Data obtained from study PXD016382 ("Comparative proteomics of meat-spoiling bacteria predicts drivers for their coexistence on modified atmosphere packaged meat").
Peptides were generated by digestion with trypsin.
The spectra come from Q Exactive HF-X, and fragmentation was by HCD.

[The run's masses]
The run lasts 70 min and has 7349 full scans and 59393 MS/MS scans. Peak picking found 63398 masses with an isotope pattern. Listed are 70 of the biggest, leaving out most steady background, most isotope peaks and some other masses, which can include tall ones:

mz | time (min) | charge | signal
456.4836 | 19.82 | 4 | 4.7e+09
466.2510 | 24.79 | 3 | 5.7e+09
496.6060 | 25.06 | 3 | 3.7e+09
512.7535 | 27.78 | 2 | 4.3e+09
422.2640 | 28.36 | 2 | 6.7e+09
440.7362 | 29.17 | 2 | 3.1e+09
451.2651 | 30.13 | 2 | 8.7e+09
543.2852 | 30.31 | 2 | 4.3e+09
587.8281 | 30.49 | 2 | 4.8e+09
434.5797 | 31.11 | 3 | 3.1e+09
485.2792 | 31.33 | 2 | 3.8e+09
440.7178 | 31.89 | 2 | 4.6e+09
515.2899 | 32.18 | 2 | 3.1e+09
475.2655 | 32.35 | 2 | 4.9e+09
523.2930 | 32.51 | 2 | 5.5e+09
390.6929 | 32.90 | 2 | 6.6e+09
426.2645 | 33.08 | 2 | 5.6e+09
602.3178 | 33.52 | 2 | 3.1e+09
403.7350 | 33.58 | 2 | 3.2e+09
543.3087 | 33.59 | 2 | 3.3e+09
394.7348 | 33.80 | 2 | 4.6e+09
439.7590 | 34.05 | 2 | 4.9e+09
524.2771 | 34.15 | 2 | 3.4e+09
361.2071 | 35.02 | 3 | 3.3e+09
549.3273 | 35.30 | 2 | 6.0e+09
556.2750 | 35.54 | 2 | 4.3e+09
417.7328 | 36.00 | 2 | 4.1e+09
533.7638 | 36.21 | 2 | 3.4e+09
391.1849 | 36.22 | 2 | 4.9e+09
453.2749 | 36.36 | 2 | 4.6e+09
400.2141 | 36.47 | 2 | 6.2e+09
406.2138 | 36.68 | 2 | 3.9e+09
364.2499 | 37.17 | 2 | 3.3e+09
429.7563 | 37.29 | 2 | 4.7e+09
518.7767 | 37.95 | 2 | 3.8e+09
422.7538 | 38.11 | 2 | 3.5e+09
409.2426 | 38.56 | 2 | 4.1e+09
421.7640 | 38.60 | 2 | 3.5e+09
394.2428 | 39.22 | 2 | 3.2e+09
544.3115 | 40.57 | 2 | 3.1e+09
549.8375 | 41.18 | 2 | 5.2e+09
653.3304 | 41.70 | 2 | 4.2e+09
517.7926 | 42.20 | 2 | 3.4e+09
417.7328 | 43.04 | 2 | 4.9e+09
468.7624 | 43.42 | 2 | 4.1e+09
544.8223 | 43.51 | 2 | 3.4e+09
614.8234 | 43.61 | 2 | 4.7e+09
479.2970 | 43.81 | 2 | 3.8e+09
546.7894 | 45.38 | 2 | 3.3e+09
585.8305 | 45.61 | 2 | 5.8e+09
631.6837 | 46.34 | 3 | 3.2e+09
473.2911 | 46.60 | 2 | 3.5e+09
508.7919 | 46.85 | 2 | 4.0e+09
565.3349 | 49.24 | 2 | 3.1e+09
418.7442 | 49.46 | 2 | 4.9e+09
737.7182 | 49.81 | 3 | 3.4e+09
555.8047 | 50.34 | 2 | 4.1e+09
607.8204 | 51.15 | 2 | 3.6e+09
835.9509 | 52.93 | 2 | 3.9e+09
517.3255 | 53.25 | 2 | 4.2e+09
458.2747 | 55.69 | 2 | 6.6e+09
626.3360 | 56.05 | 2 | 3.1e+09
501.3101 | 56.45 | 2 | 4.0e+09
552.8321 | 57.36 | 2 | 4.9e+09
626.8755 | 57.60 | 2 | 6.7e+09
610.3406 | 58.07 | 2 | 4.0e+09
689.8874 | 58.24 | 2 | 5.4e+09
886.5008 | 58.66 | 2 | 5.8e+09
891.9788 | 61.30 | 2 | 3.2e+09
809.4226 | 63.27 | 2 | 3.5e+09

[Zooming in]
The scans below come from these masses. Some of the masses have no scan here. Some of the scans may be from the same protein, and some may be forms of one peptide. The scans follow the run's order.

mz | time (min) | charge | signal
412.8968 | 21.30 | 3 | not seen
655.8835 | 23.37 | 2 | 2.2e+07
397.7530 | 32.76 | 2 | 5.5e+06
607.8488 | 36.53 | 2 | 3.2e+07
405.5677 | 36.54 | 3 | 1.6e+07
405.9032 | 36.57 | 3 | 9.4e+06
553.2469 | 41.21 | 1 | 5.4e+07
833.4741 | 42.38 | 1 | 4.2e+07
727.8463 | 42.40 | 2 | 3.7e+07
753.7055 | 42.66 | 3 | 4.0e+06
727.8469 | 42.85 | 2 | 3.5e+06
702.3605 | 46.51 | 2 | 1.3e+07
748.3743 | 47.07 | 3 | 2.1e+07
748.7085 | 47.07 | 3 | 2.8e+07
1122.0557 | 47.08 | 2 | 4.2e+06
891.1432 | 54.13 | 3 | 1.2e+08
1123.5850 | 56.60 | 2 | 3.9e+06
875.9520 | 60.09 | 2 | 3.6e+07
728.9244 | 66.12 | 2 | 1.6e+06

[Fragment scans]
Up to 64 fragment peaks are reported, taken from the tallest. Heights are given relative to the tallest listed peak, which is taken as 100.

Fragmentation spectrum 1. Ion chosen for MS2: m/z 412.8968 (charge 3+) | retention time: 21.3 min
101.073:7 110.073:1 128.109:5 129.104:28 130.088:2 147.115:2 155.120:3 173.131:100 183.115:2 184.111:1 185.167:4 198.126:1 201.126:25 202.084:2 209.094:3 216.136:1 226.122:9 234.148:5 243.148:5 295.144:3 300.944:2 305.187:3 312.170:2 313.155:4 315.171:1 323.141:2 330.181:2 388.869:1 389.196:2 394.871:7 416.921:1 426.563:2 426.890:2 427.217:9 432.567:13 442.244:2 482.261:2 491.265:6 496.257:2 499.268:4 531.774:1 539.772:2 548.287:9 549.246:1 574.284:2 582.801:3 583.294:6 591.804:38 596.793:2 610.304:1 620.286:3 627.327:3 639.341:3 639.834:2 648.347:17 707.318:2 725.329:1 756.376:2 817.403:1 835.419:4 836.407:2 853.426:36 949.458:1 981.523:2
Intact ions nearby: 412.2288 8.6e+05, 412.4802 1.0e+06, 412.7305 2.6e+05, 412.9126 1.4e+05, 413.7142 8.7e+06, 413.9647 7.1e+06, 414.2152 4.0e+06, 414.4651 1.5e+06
Peptide: unidentified

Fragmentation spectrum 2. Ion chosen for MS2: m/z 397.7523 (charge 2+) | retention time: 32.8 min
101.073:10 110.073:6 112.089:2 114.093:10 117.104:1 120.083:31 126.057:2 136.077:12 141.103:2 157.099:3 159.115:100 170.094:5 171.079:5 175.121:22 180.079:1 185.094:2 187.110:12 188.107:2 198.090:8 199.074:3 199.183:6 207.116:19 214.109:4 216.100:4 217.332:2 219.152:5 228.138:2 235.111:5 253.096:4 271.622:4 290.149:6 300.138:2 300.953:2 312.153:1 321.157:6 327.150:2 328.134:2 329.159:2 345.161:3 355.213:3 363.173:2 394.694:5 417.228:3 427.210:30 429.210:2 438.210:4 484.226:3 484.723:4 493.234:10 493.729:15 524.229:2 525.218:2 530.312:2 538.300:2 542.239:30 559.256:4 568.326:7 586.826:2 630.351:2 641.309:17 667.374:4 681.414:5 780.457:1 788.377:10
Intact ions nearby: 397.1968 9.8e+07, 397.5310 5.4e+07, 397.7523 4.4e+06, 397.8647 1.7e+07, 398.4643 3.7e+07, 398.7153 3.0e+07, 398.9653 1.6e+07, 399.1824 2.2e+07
Peptide: IINVAHK (prob. 90%)
Source protein: Type 1 glutamine amidotransferase-like domain-containing protein (KIJ07_07380, A0ABS7V5L0)
Peaks accounted for:
y3: 355.21
y5: 568.33
y6: 681.41
a2: 199.18
imm H: 110.07

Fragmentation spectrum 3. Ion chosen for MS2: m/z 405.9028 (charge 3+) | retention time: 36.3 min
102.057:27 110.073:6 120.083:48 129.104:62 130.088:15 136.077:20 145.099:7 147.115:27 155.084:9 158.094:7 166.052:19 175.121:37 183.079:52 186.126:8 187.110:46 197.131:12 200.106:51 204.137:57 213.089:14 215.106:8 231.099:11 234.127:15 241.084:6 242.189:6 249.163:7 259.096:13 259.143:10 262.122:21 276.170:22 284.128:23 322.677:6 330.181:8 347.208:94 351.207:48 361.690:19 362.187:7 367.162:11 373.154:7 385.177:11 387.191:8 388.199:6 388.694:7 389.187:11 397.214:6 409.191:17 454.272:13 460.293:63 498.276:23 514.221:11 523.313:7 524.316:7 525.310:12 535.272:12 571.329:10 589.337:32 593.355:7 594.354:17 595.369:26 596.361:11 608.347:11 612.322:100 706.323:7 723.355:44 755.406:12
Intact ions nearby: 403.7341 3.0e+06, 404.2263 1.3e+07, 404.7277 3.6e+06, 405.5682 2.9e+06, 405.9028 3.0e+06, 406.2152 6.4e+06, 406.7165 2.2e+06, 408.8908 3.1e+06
Peptide: KLPDATEIATR at M+1 (prob. 99%)
Source protein: RNA methyltransferase, TrmA family (C122C_1358, A0ABM9V6X6)
Peaks accounted for:
y1: 175.12
y2: 276.17
y3: 347.21
y4: 460.29
y5: 589.34
b2: 242.19
b4: 454.27
b5: 525.31
b7: 755.41
y1-NH3: 158.09
y2-NH3: 259.14
y3-NH3: 330.18
y5-H2O: 571.33
b6-H2O: 608.35
internal PDA: 284.13
internal PDAT: 385.18
internal LPDA: 397.21
internal PDATE: 514.22
imm E: 102.06

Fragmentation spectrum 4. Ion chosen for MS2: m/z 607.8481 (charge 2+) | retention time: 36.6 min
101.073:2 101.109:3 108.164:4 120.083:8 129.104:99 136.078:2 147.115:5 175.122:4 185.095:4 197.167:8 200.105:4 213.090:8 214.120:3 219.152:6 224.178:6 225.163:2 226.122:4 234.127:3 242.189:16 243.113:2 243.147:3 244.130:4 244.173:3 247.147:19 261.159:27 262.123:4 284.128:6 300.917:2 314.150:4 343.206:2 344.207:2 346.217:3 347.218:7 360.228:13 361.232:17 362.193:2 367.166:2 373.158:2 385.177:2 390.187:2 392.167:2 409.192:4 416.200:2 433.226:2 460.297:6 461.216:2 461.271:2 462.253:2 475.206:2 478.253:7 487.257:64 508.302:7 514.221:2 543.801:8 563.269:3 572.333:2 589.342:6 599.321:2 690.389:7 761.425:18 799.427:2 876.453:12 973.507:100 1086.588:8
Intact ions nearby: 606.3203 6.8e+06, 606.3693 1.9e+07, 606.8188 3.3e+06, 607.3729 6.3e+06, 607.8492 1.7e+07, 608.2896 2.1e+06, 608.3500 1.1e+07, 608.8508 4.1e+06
Peptide: KLPDATEIATR (prob. 99%)
Source protein: RNA methyltransferase, TrmA family (C122C_1358, A0ABM9V6X6)
Peaks accounted for:
y1: 175.12
y4: 460.30
y5: 589.34
y6: 690.39
y7: 761.43
y8: 876.45
y9: 973.51
y9(2+): 487.26
y10: 1086.59
y10(2+): 543.80
b2: 242.19
y9-H2O(2+): 478.25
b2-H2O: 224.18
b2-NH3: 225.16
a1: 101.11
internal PD-CO: 185.10
internal PD: 213.09
internal PDA: 284.13
internal PDAT: 385.18
internal PDATE: 514.22

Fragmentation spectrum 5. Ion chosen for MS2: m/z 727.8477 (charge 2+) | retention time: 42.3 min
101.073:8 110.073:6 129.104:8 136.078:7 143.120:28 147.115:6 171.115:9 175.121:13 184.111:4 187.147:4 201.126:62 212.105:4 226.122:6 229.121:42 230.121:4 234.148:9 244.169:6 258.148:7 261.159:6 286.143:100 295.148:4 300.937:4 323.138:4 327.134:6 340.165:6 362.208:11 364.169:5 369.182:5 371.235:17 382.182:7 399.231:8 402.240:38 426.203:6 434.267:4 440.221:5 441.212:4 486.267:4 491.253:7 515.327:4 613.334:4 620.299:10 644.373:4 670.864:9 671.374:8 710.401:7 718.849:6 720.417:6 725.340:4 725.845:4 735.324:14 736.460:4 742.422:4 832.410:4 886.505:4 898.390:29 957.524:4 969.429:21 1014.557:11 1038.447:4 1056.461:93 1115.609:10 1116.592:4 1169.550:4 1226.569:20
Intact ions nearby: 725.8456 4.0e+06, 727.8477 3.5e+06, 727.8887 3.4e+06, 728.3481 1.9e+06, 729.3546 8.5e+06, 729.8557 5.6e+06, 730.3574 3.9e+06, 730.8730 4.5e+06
Peptide: DLGISAYDEETNK (prob. 99%)
Source protein: RNA methyltransferase, TrmA family (C122C_1358, A0ABM9V6X6)
Peaks accounted for:
y1: 147.12
y2: 261.16
y3: 362.21
y4: 491.25
y5: 620.30
y6: 735.32
y7: 898.39
y8: 969.43
y9: 1056.46
y10: 1169.55
y11: 1226.57
b2: 229.12
b3: 286.14
b4: 399.23
b5: 486.27
y1-H2O: 129.10
y9-H2O: 1038.45
a2: 201.13
a3: 258.15
a4: 371.24
internal LG-CO: 143.12
internal LG: 171.12
imm Y: 136.08
Likely also present: NPQTGAEIEIPASK, charge 2, m/z 727.89; its peaks: b2 212.11, y2 234.15, b3 340.17, y4 402.24, b4 441.21, y5 515.33, y6 644.37, y8 886.51, y10 1014.56, y11 1115.61

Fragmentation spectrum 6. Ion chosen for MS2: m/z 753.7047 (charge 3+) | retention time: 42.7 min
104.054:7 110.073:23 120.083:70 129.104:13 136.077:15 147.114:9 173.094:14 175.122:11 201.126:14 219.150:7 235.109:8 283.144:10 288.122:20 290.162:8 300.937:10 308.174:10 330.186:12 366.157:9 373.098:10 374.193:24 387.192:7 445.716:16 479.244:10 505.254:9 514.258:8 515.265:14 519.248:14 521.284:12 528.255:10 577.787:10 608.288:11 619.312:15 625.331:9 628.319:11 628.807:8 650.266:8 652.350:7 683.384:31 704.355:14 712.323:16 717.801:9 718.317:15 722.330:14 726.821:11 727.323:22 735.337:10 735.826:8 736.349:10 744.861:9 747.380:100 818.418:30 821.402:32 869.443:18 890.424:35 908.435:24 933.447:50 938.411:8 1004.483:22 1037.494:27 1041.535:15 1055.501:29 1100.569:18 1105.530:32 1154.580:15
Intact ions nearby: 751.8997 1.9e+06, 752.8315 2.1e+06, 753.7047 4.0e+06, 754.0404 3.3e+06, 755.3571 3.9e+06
Peptide: NNHIENVSFVTADAPEQM[Oxidation]VK (prob. 99%)
Source protein: RNA methyltransferase, TrmA family (C122C_1358, A0ABM9V6X6)
Peaks accounted for:
y1: 147.11
y4: 521.28
y6: 747.38
y6(2+): 374.19
y7: 818.42
y8: 933.45
y9: 1004.48
y10: 1105.53
b3: 366.16
b4: 479.24
b5: 608.29
b6: 722.33
b7: 821.40
b8: 908.44
b9: 1055.50
b9(2+): 528.26
b10: 1154.58
b10(2+): 577.79
b11(2+): 628.32
y1-H2O: 129.10
y6-CH4SO: 683.38
y8-CH4SO: 869.44
y10-CH4SO: 1041.54
b8-H2O: 890.42
b8-H2O(2+): 445.72
b9-H2O: 1037.49
b9-H2O(2+): 519.25
b11-H2O(2+): 619.31
internal TA: 173.09
internal VT: 201.13
internal SF: 235.11
internal TAD: 288.12
internal VTAD: 387.19
imm M: 104.05
imm H: 110.07
imm F: 120.08

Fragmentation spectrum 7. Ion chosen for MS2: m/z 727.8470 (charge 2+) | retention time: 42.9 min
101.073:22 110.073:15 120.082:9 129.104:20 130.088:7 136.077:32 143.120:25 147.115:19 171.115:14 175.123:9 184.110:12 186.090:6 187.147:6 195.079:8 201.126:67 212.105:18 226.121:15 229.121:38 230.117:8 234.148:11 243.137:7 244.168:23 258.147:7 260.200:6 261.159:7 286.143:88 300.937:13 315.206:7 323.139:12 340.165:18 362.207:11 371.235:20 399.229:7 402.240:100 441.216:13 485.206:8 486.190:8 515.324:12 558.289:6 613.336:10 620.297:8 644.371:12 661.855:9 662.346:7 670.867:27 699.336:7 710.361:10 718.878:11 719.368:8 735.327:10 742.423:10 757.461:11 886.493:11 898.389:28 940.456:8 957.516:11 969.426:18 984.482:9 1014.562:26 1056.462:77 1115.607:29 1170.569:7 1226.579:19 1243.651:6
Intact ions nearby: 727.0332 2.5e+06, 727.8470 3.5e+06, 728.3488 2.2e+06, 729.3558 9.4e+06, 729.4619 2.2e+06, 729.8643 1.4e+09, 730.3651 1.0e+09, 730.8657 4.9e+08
Same precursor as scan 5. Shared peaks include that scan's y2, y3, y5, y6, y7, y8, y9 and y11.
Peptide: DLGISAYDEETNK (prob. 99%)
Source protein: RNA methyltransferase, TrmA family (C122C_1358, A0ABM9V6X6)
Peaks accounted for:
y1: 147.12
y2: 261.16
y3: 362.21
y5: 620.30
y6: 735.33
y7: 898.39
y8: 969.43
y9: 1056.46
y11: 1226.58
b2: 229.12
b3: 286.14
b4: 399.23
y1-H2O: 129.10
y1-NH3: 130.09
a2: 201.13
a3: 258.15
a4: 371.24
imm Y: 136.08

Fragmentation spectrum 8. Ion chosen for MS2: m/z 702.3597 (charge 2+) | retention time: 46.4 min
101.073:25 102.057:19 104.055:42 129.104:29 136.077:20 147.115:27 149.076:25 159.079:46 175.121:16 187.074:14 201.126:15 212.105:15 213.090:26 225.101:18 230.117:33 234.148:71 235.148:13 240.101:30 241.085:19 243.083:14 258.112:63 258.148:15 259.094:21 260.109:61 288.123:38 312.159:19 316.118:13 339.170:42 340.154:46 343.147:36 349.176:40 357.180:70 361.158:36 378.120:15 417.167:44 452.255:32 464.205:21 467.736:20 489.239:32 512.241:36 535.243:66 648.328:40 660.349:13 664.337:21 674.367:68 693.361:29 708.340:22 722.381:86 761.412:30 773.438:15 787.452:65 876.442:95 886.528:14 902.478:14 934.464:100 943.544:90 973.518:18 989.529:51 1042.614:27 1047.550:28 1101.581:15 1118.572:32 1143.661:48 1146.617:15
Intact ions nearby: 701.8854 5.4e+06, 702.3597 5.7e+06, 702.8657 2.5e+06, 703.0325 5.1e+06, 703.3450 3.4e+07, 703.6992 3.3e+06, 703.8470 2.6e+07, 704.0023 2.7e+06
Peptide: unidentified

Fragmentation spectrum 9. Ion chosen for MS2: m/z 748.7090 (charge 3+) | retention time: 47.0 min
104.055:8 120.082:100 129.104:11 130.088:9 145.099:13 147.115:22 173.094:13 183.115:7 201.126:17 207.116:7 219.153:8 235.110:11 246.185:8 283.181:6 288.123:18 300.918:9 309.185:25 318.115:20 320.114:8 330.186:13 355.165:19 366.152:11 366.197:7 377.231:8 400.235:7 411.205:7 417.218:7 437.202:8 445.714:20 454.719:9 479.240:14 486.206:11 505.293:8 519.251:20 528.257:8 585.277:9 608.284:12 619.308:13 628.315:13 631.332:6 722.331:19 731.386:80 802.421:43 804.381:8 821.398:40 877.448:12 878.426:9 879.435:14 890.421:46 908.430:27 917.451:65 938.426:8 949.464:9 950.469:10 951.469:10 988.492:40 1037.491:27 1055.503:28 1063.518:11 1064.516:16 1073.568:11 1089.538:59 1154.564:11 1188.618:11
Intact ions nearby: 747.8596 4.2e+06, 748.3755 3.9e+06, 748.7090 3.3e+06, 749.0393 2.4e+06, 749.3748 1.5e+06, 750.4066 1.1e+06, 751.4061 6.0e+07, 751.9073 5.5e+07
Peptide: NNHIENVSFVTADAPEQMVK at M+1 (prob. 99%)
Source protein: RNA methyltransferase, TrmA family (C122C_1358, A0ABM9V6X6)
Peaks accounted for:
y1: 147.12
y2: 246.19
y3: 377.23
y4: 505.29
y6: 731.39
y6(2+): 366.20
y7: 802.42
y8: 917.45
y9: 988.49
y10: 1089.54
y11: 1188.62
b3: 366.15
b4: 479.24
b5: 608.28
b6: 722.33
b7: 821.40
b7(2+): 411.21
b8: 908.43
b8(2+): 454.72
b9: 1055.50
b9(2+): 528.26
b10: 1154.56
b11(2+): 628.32
y1-H2O: 129.10
y1-NH3: 130.09
b7-NH3: 804.38
b8-H2O: 890.42
b8-H2O(2+): 445.71
b9-H2O: 1037.49
b9-H2O(2+): 519.25
b11-H2O(2+): 619.31
internal TA-CO: 145.10
internal TA: 173.09
internal VT-H2O: 183.12
internal VT: 201.13
internal SF-CO: 207.12
internal SF: 235.11
internal TAD: 288.12
internal PEQ: 355.17
internal PEQM: 486.21
internal PEQMV: 585.28
imm M: 104.06
imm F: 120.08

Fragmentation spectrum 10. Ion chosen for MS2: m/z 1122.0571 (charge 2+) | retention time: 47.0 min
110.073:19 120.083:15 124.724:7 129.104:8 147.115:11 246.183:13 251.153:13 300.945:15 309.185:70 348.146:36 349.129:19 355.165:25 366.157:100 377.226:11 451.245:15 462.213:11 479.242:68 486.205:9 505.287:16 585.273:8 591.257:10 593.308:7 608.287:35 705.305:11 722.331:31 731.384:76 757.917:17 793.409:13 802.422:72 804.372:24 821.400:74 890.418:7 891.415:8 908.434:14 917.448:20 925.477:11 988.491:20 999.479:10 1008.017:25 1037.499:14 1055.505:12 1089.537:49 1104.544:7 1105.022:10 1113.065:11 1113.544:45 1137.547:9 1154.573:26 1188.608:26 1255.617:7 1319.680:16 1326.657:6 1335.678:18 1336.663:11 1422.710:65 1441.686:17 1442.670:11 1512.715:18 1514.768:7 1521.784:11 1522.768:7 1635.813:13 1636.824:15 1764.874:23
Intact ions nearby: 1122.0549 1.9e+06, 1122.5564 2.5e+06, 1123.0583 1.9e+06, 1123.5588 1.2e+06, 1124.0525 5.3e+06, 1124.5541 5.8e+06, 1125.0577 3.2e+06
Compared with scan 6, the neutral mass is about 15.99 Da lighter. Shared peaks include that scan's b4, b5, b6, b7, b8, b9, b10 and y1. Shifted by that mass: scan 6's y4 to 505.29, y6 to 731.38, y7 to 802.42, y8 to 917.45, y9 to 988.49.
Peptide: NNHIENVSFVTADAPEQMVK (prob. 99%)
Source protein: RNA methyltransferase, TrmA family (C122C_1358, A0ABM9V6X6)
Peaks accounted for:
y1: 147.12
y2: 246.18
y3: 377.23
y4: 505.29
y6: 731.38
y7: 802.42
y8: 917.45
y9: 988.49
y10: 1089.54
y11: 1188.61
y12: 1335.68
y13: 1422.71
y14: 1521.78
y15: 1635.81
y16: 1764.87
y18(2+): 1008.02
b3: 366.16
b4: 479.24
b5: 608.29
b6: 722.33
b7: 821.40
b8: 908.43
b9: 1055.51
b10: 1154.57
b11: 1255.62
b12: 1326.66
b13: 1441.69
b14: 1512.72
y1-H2O: 129.10
b3-H2O: 348.15
b3-NH3: 349.13
b4-NH3: 462.21
b5-NH3: 591.26
b6-NH3: 705.31
b7-NH3: 804.37
b8-H2O: 890.42
b9-H2O: 1037.50
b10-NH3: 1137.55
a4: 451.25
a7: 793.41
p-NH3(2+): 1113.54
internal HI: 251.15
internal PEQ: 355.17
internal PEQM: 486.21
internal PEQMV: 585.27
imm H: 110.07
imm F: 120.08
b8-H2O M+1: 891.42
y15 M+1: 1636.82

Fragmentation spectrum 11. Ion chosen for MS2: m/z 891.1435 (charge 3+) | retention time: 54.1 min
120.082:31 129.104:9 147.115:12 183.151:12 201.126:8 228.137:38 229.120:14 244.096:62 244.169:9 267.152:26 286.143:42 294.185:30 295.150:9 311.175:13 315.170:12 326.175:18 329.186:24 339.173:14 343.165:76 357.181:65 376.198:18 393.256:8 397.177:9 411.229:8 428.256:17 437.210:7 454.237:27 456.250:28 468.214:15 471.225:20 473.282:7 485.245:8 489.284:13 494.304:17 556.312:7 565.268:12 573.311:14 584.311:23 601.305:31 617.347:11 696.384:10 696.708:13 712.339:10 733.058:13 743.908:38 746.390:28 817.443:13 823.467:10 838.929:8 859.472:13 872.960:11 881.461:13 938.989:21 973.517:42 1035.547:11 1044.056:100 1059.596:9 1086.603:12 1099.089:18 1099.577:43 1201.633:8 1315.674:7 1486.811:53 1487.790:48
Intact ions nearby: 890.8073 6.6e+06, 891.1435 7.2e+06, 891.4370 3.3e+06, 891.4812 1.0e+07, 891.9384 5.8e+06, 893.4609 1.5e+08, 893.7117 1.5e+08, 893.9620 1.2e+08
Peptide: IDGAVQPIDQFPQTTHVESITVFK at M+1 (prob. 99%)
Source protein: RNA methyltransferase, TrmA family (C122C_1358, A0ABM9V6X6)
Peaks accounted for:
y1: 147.12
y2: 294.19
y3: 393.26
y4: 494.30
y7: 823.47
y9: 1059.60
y13: 1486.81
y13(2+): 743.91
y14(2+): 817.44
y16(2+): 938.99
y18(2+): 1044.06
b2: 229.12
b3: 286.14
b4: 357.18
b5: 456.25
b6: 584.31
y1-H2O: 129.10
y15-NH3(2+): 872.96
y18-NH3(2+): 1035.55
y19-H2O(2+): 1099.09
y19-NH3(2+): 1099.58
b4-H2O: 339.17
a2: 201.13
a4: 329.19
a5: 428.26
a6: 556.31
internal VQ: 228.14
internal DQ: 244.10
internal PID: 326.18
internal DGAV: 343.17
internal QPID: 454.24
internal PIDQF: 601.31
imm F: 120.08

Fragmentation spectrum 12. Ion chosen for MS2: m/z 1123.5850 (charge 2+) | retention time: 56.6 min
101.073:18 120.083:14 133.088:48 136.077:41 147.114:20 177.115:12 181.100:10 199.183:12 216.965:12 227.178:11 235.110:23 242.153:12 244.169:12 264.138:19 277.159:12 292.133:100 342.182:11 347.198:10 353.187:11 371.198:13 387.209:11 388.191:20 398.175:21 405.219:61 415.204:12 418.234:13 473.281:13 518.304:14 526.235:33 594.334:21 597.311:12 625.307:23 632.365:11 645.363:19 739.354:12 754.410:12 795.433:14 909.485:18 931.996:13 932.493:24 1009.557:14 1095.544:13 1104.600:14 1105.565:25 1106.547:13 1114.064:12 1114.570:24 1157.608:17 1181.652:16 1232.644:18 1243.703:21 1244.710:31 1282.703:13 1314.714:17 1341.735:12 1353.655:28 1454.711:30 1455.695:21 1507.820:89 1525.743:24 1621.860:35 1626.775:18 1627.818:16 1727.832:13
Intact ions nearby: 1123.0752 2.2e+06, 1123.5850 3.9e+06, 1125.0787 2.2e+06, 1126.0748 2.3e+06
Peptide: SFYQVNPQTTATLYTLAAEK (prob. 99%)
Source protein: RNA methyltransferase, TrmA family (C122C_1358, A0ABM9V6X6)
Peaks accounted for:
y1: 147.11
y3: 347.20
y4: 418.23
y6: 632.37
y7: 795.43
y11: 1181.65
y12: 1282.70
y14: 1507.82
y14(2+): 754.41
y15: 1621.86
b2: 235.11
b3: 398.18
b4: 526.24
b5: 625.31
b6: 739.35
a5: 597.31
p-H2O(2+): 1114.57
internal QVN: 342.18
imm Q: 101.07
imm F: 120.08
imm Y: 136.08

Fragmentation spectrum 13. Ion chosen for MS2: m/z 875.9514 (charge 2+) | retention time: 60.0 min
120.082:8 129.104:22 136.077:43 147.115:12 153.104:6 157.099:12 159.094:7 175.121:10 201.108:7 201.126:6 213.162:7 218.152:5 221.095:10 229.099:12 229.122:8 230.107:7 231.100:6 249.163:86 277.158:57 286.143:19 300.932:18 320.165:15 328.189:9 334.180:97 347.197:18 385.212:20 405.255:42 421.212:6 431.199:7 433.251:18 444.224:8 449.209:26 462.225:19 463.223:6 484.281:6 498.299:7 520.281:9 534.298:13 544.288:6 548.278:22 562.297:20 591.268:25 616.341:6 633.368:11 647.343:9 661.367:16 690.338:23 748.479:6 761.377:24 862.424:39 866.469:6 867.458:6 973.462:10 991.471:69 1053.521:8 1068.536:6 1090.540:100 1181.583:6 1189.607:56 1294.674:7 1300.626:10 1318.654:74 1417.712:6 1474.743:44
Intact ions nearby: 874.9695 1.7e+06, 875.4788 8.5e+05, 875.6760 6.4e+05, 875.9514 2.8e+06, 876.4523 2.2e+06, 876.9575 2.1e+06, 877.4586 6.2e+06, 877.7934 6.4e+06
Peptide: IYGVEVVETAVEDAEK (prob. 99%)
Source protein: RNA methyltransferase, TrmA family (C122C_1358, A0ABM9V6X6)
Peaks accounted for:
y1: 147.12
y3: 347.20
y4: 462.23
y5: 591.27
y6: 690.34
y7: 761.38
y8: 862.42
y9: 991.47
y10: 1090.54
y11: 1189.61
y12: 1318.65
y13: 1417.71
y14: 1474.74
b2: 277.16
b3: 334.18
b4: 433.25
b5: 562.30
b6: 661.37
y1-H2O: 129.10
y9-H2O: 973.46
b5-H2O: 544.29
a2: 249.16
a4: 405.26
a5: 534.30
a6: 633.37
internal GV: 157.10
internal VE-CO: 201.13
internal YG: 221.10
internal VE: 229.12
internal ET: 231.10
internal GVE: 286.14
internal YGV: 320.17
internal VEV: 328.19
internal GVEV: 385.21
internal YGVE: 449.21
imm Y: 136.08

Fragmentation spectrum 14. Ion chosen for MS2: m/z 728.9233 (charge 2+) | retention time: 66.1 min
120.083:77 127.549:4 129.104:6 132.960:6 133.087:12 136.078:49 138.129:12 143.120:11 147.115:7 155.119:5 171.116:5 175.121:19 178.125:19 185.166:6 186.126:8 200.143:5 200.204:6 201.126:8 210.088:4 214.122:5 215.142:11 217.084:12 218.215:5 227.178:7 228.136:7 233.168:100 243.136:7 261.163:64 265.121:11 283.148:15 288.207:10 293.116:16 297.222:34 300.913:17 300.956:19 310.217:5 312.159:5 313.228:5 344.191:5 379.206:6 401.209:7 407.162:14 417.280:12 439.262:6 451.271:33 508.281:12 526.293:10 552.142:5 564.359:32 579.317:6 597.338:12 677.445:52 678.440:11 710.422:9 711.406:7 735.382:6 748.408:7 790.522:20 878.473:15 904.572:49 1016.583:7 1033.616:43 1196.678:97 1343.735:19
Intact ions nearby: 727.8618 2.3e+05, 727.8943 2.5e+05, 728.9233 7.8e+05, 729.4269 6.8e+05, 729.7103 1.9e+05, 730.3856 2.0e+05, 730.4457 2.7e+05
Peptide: IFYENLLLYLR (prob. 99%)
Source protein: Integral membrane protein (C122C_1559, A0ABP2BBI4)
Peaks accounted for:
y1: 175.12
y2: 288.21
y3: 451.27
y4: 564.36
y5: 677.45
y6: 790.52
y7: 904.57
y8: 1033.62
y9: 1196.68
y10: 1343.74
b2: 261.16
y8-NH3: 1016.58
a2: 233.17
internal NL-CO: 200.14
internal LL: 227.18
internal NL: 228.14
internal YE-CO: 265.12
internal YE: 293.12
internal YEN: 407.16
imm F: 120.08
imm Y: 136.08

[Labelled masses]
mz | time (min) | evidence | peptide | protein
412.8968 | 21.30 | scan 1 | no label | -
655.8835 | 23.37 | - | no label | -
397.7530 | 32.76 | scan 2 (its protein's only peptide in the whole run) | IINVAHK | Type 1 glutamine amidotransferase-like domain-containing protein (A0ABS7V5L0) (rests on one peptide)
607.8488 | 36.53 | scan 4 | KLPDATEIATR | RNA methyltransferase, TrmA family (A0ABM9V6X6)
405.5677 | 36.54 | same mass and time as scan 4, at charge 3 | KLPDATEIATR | RNA methyltransferase, TrmA family (A0ABM9V6X6)
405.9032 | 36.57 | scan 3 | KLPDATEIATR at M+1 | RNA methyltransferase, TrmA family (A0ABM9V6X6)
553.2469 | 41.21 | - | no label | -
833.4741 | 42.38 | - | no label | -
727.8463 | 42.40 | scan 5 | DLGISAYDEETNK | RNA methyltransferase, TrmA family (A0ABM9V6X6)
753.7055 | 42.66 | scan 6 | NNHIENVSFVTADAPEQM[Oxidation]VK | RNA methyltransferase, TrmA family (A0ABM9V6X6)
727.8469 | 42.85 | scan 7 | DLGISAYDEETNK | RNA methyltransferase, TrmA family (A0ABM9V6X6)
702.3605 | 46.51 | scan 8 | no label | -
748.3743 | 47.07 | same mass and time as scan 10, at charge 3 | NNHIENVSFVTADAPEQMVK | RNA methyltransferase, TrmA family (A0ABM9V6X6)
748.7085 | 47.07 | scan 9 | NNHIENVSFVTADAPEQMVK at M+1 | RNA methyltransferase, TrmA family (A0ABM9V6X6)
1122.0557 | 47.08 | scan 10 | NNHIENVSFVTADAPEQMVK | RNA methyltransferase, TrmA family (A0ABM9V6X6)
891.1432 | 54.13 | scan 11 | IDGAVQPIDQFPQTTHVESITVFK at M+1 | RNA methyltransferase, TrmA family (A0ABM9V6X6)
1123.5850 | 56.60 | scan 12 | SFYQVNPQTTATLYTLAAEK | RNA methyltransferase, TrmA family (A0ABM9V6X6)
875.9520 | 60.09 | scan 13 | IYGVEVVETAVEDAEK | RNA methyltransferase, TrmA family (A0ABM9V6X6)
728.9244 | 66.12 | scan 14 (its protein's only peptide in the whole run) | IFYENLLLYLR | Integral membrane protein (A0ABP2BBI4) (rests on one peptide)

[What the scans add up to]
- Scans 3, 4, 5, 6, 7, 9, 10, 11, 12 and 13: 6 peptides of RNA methyltransferase, TrmA family (C122C_1358, A0ABM9V6X6). These scans cover residues 189-201, 228-238, 290-309, 339-354, 358-377 and 437-460 of its 464 residues.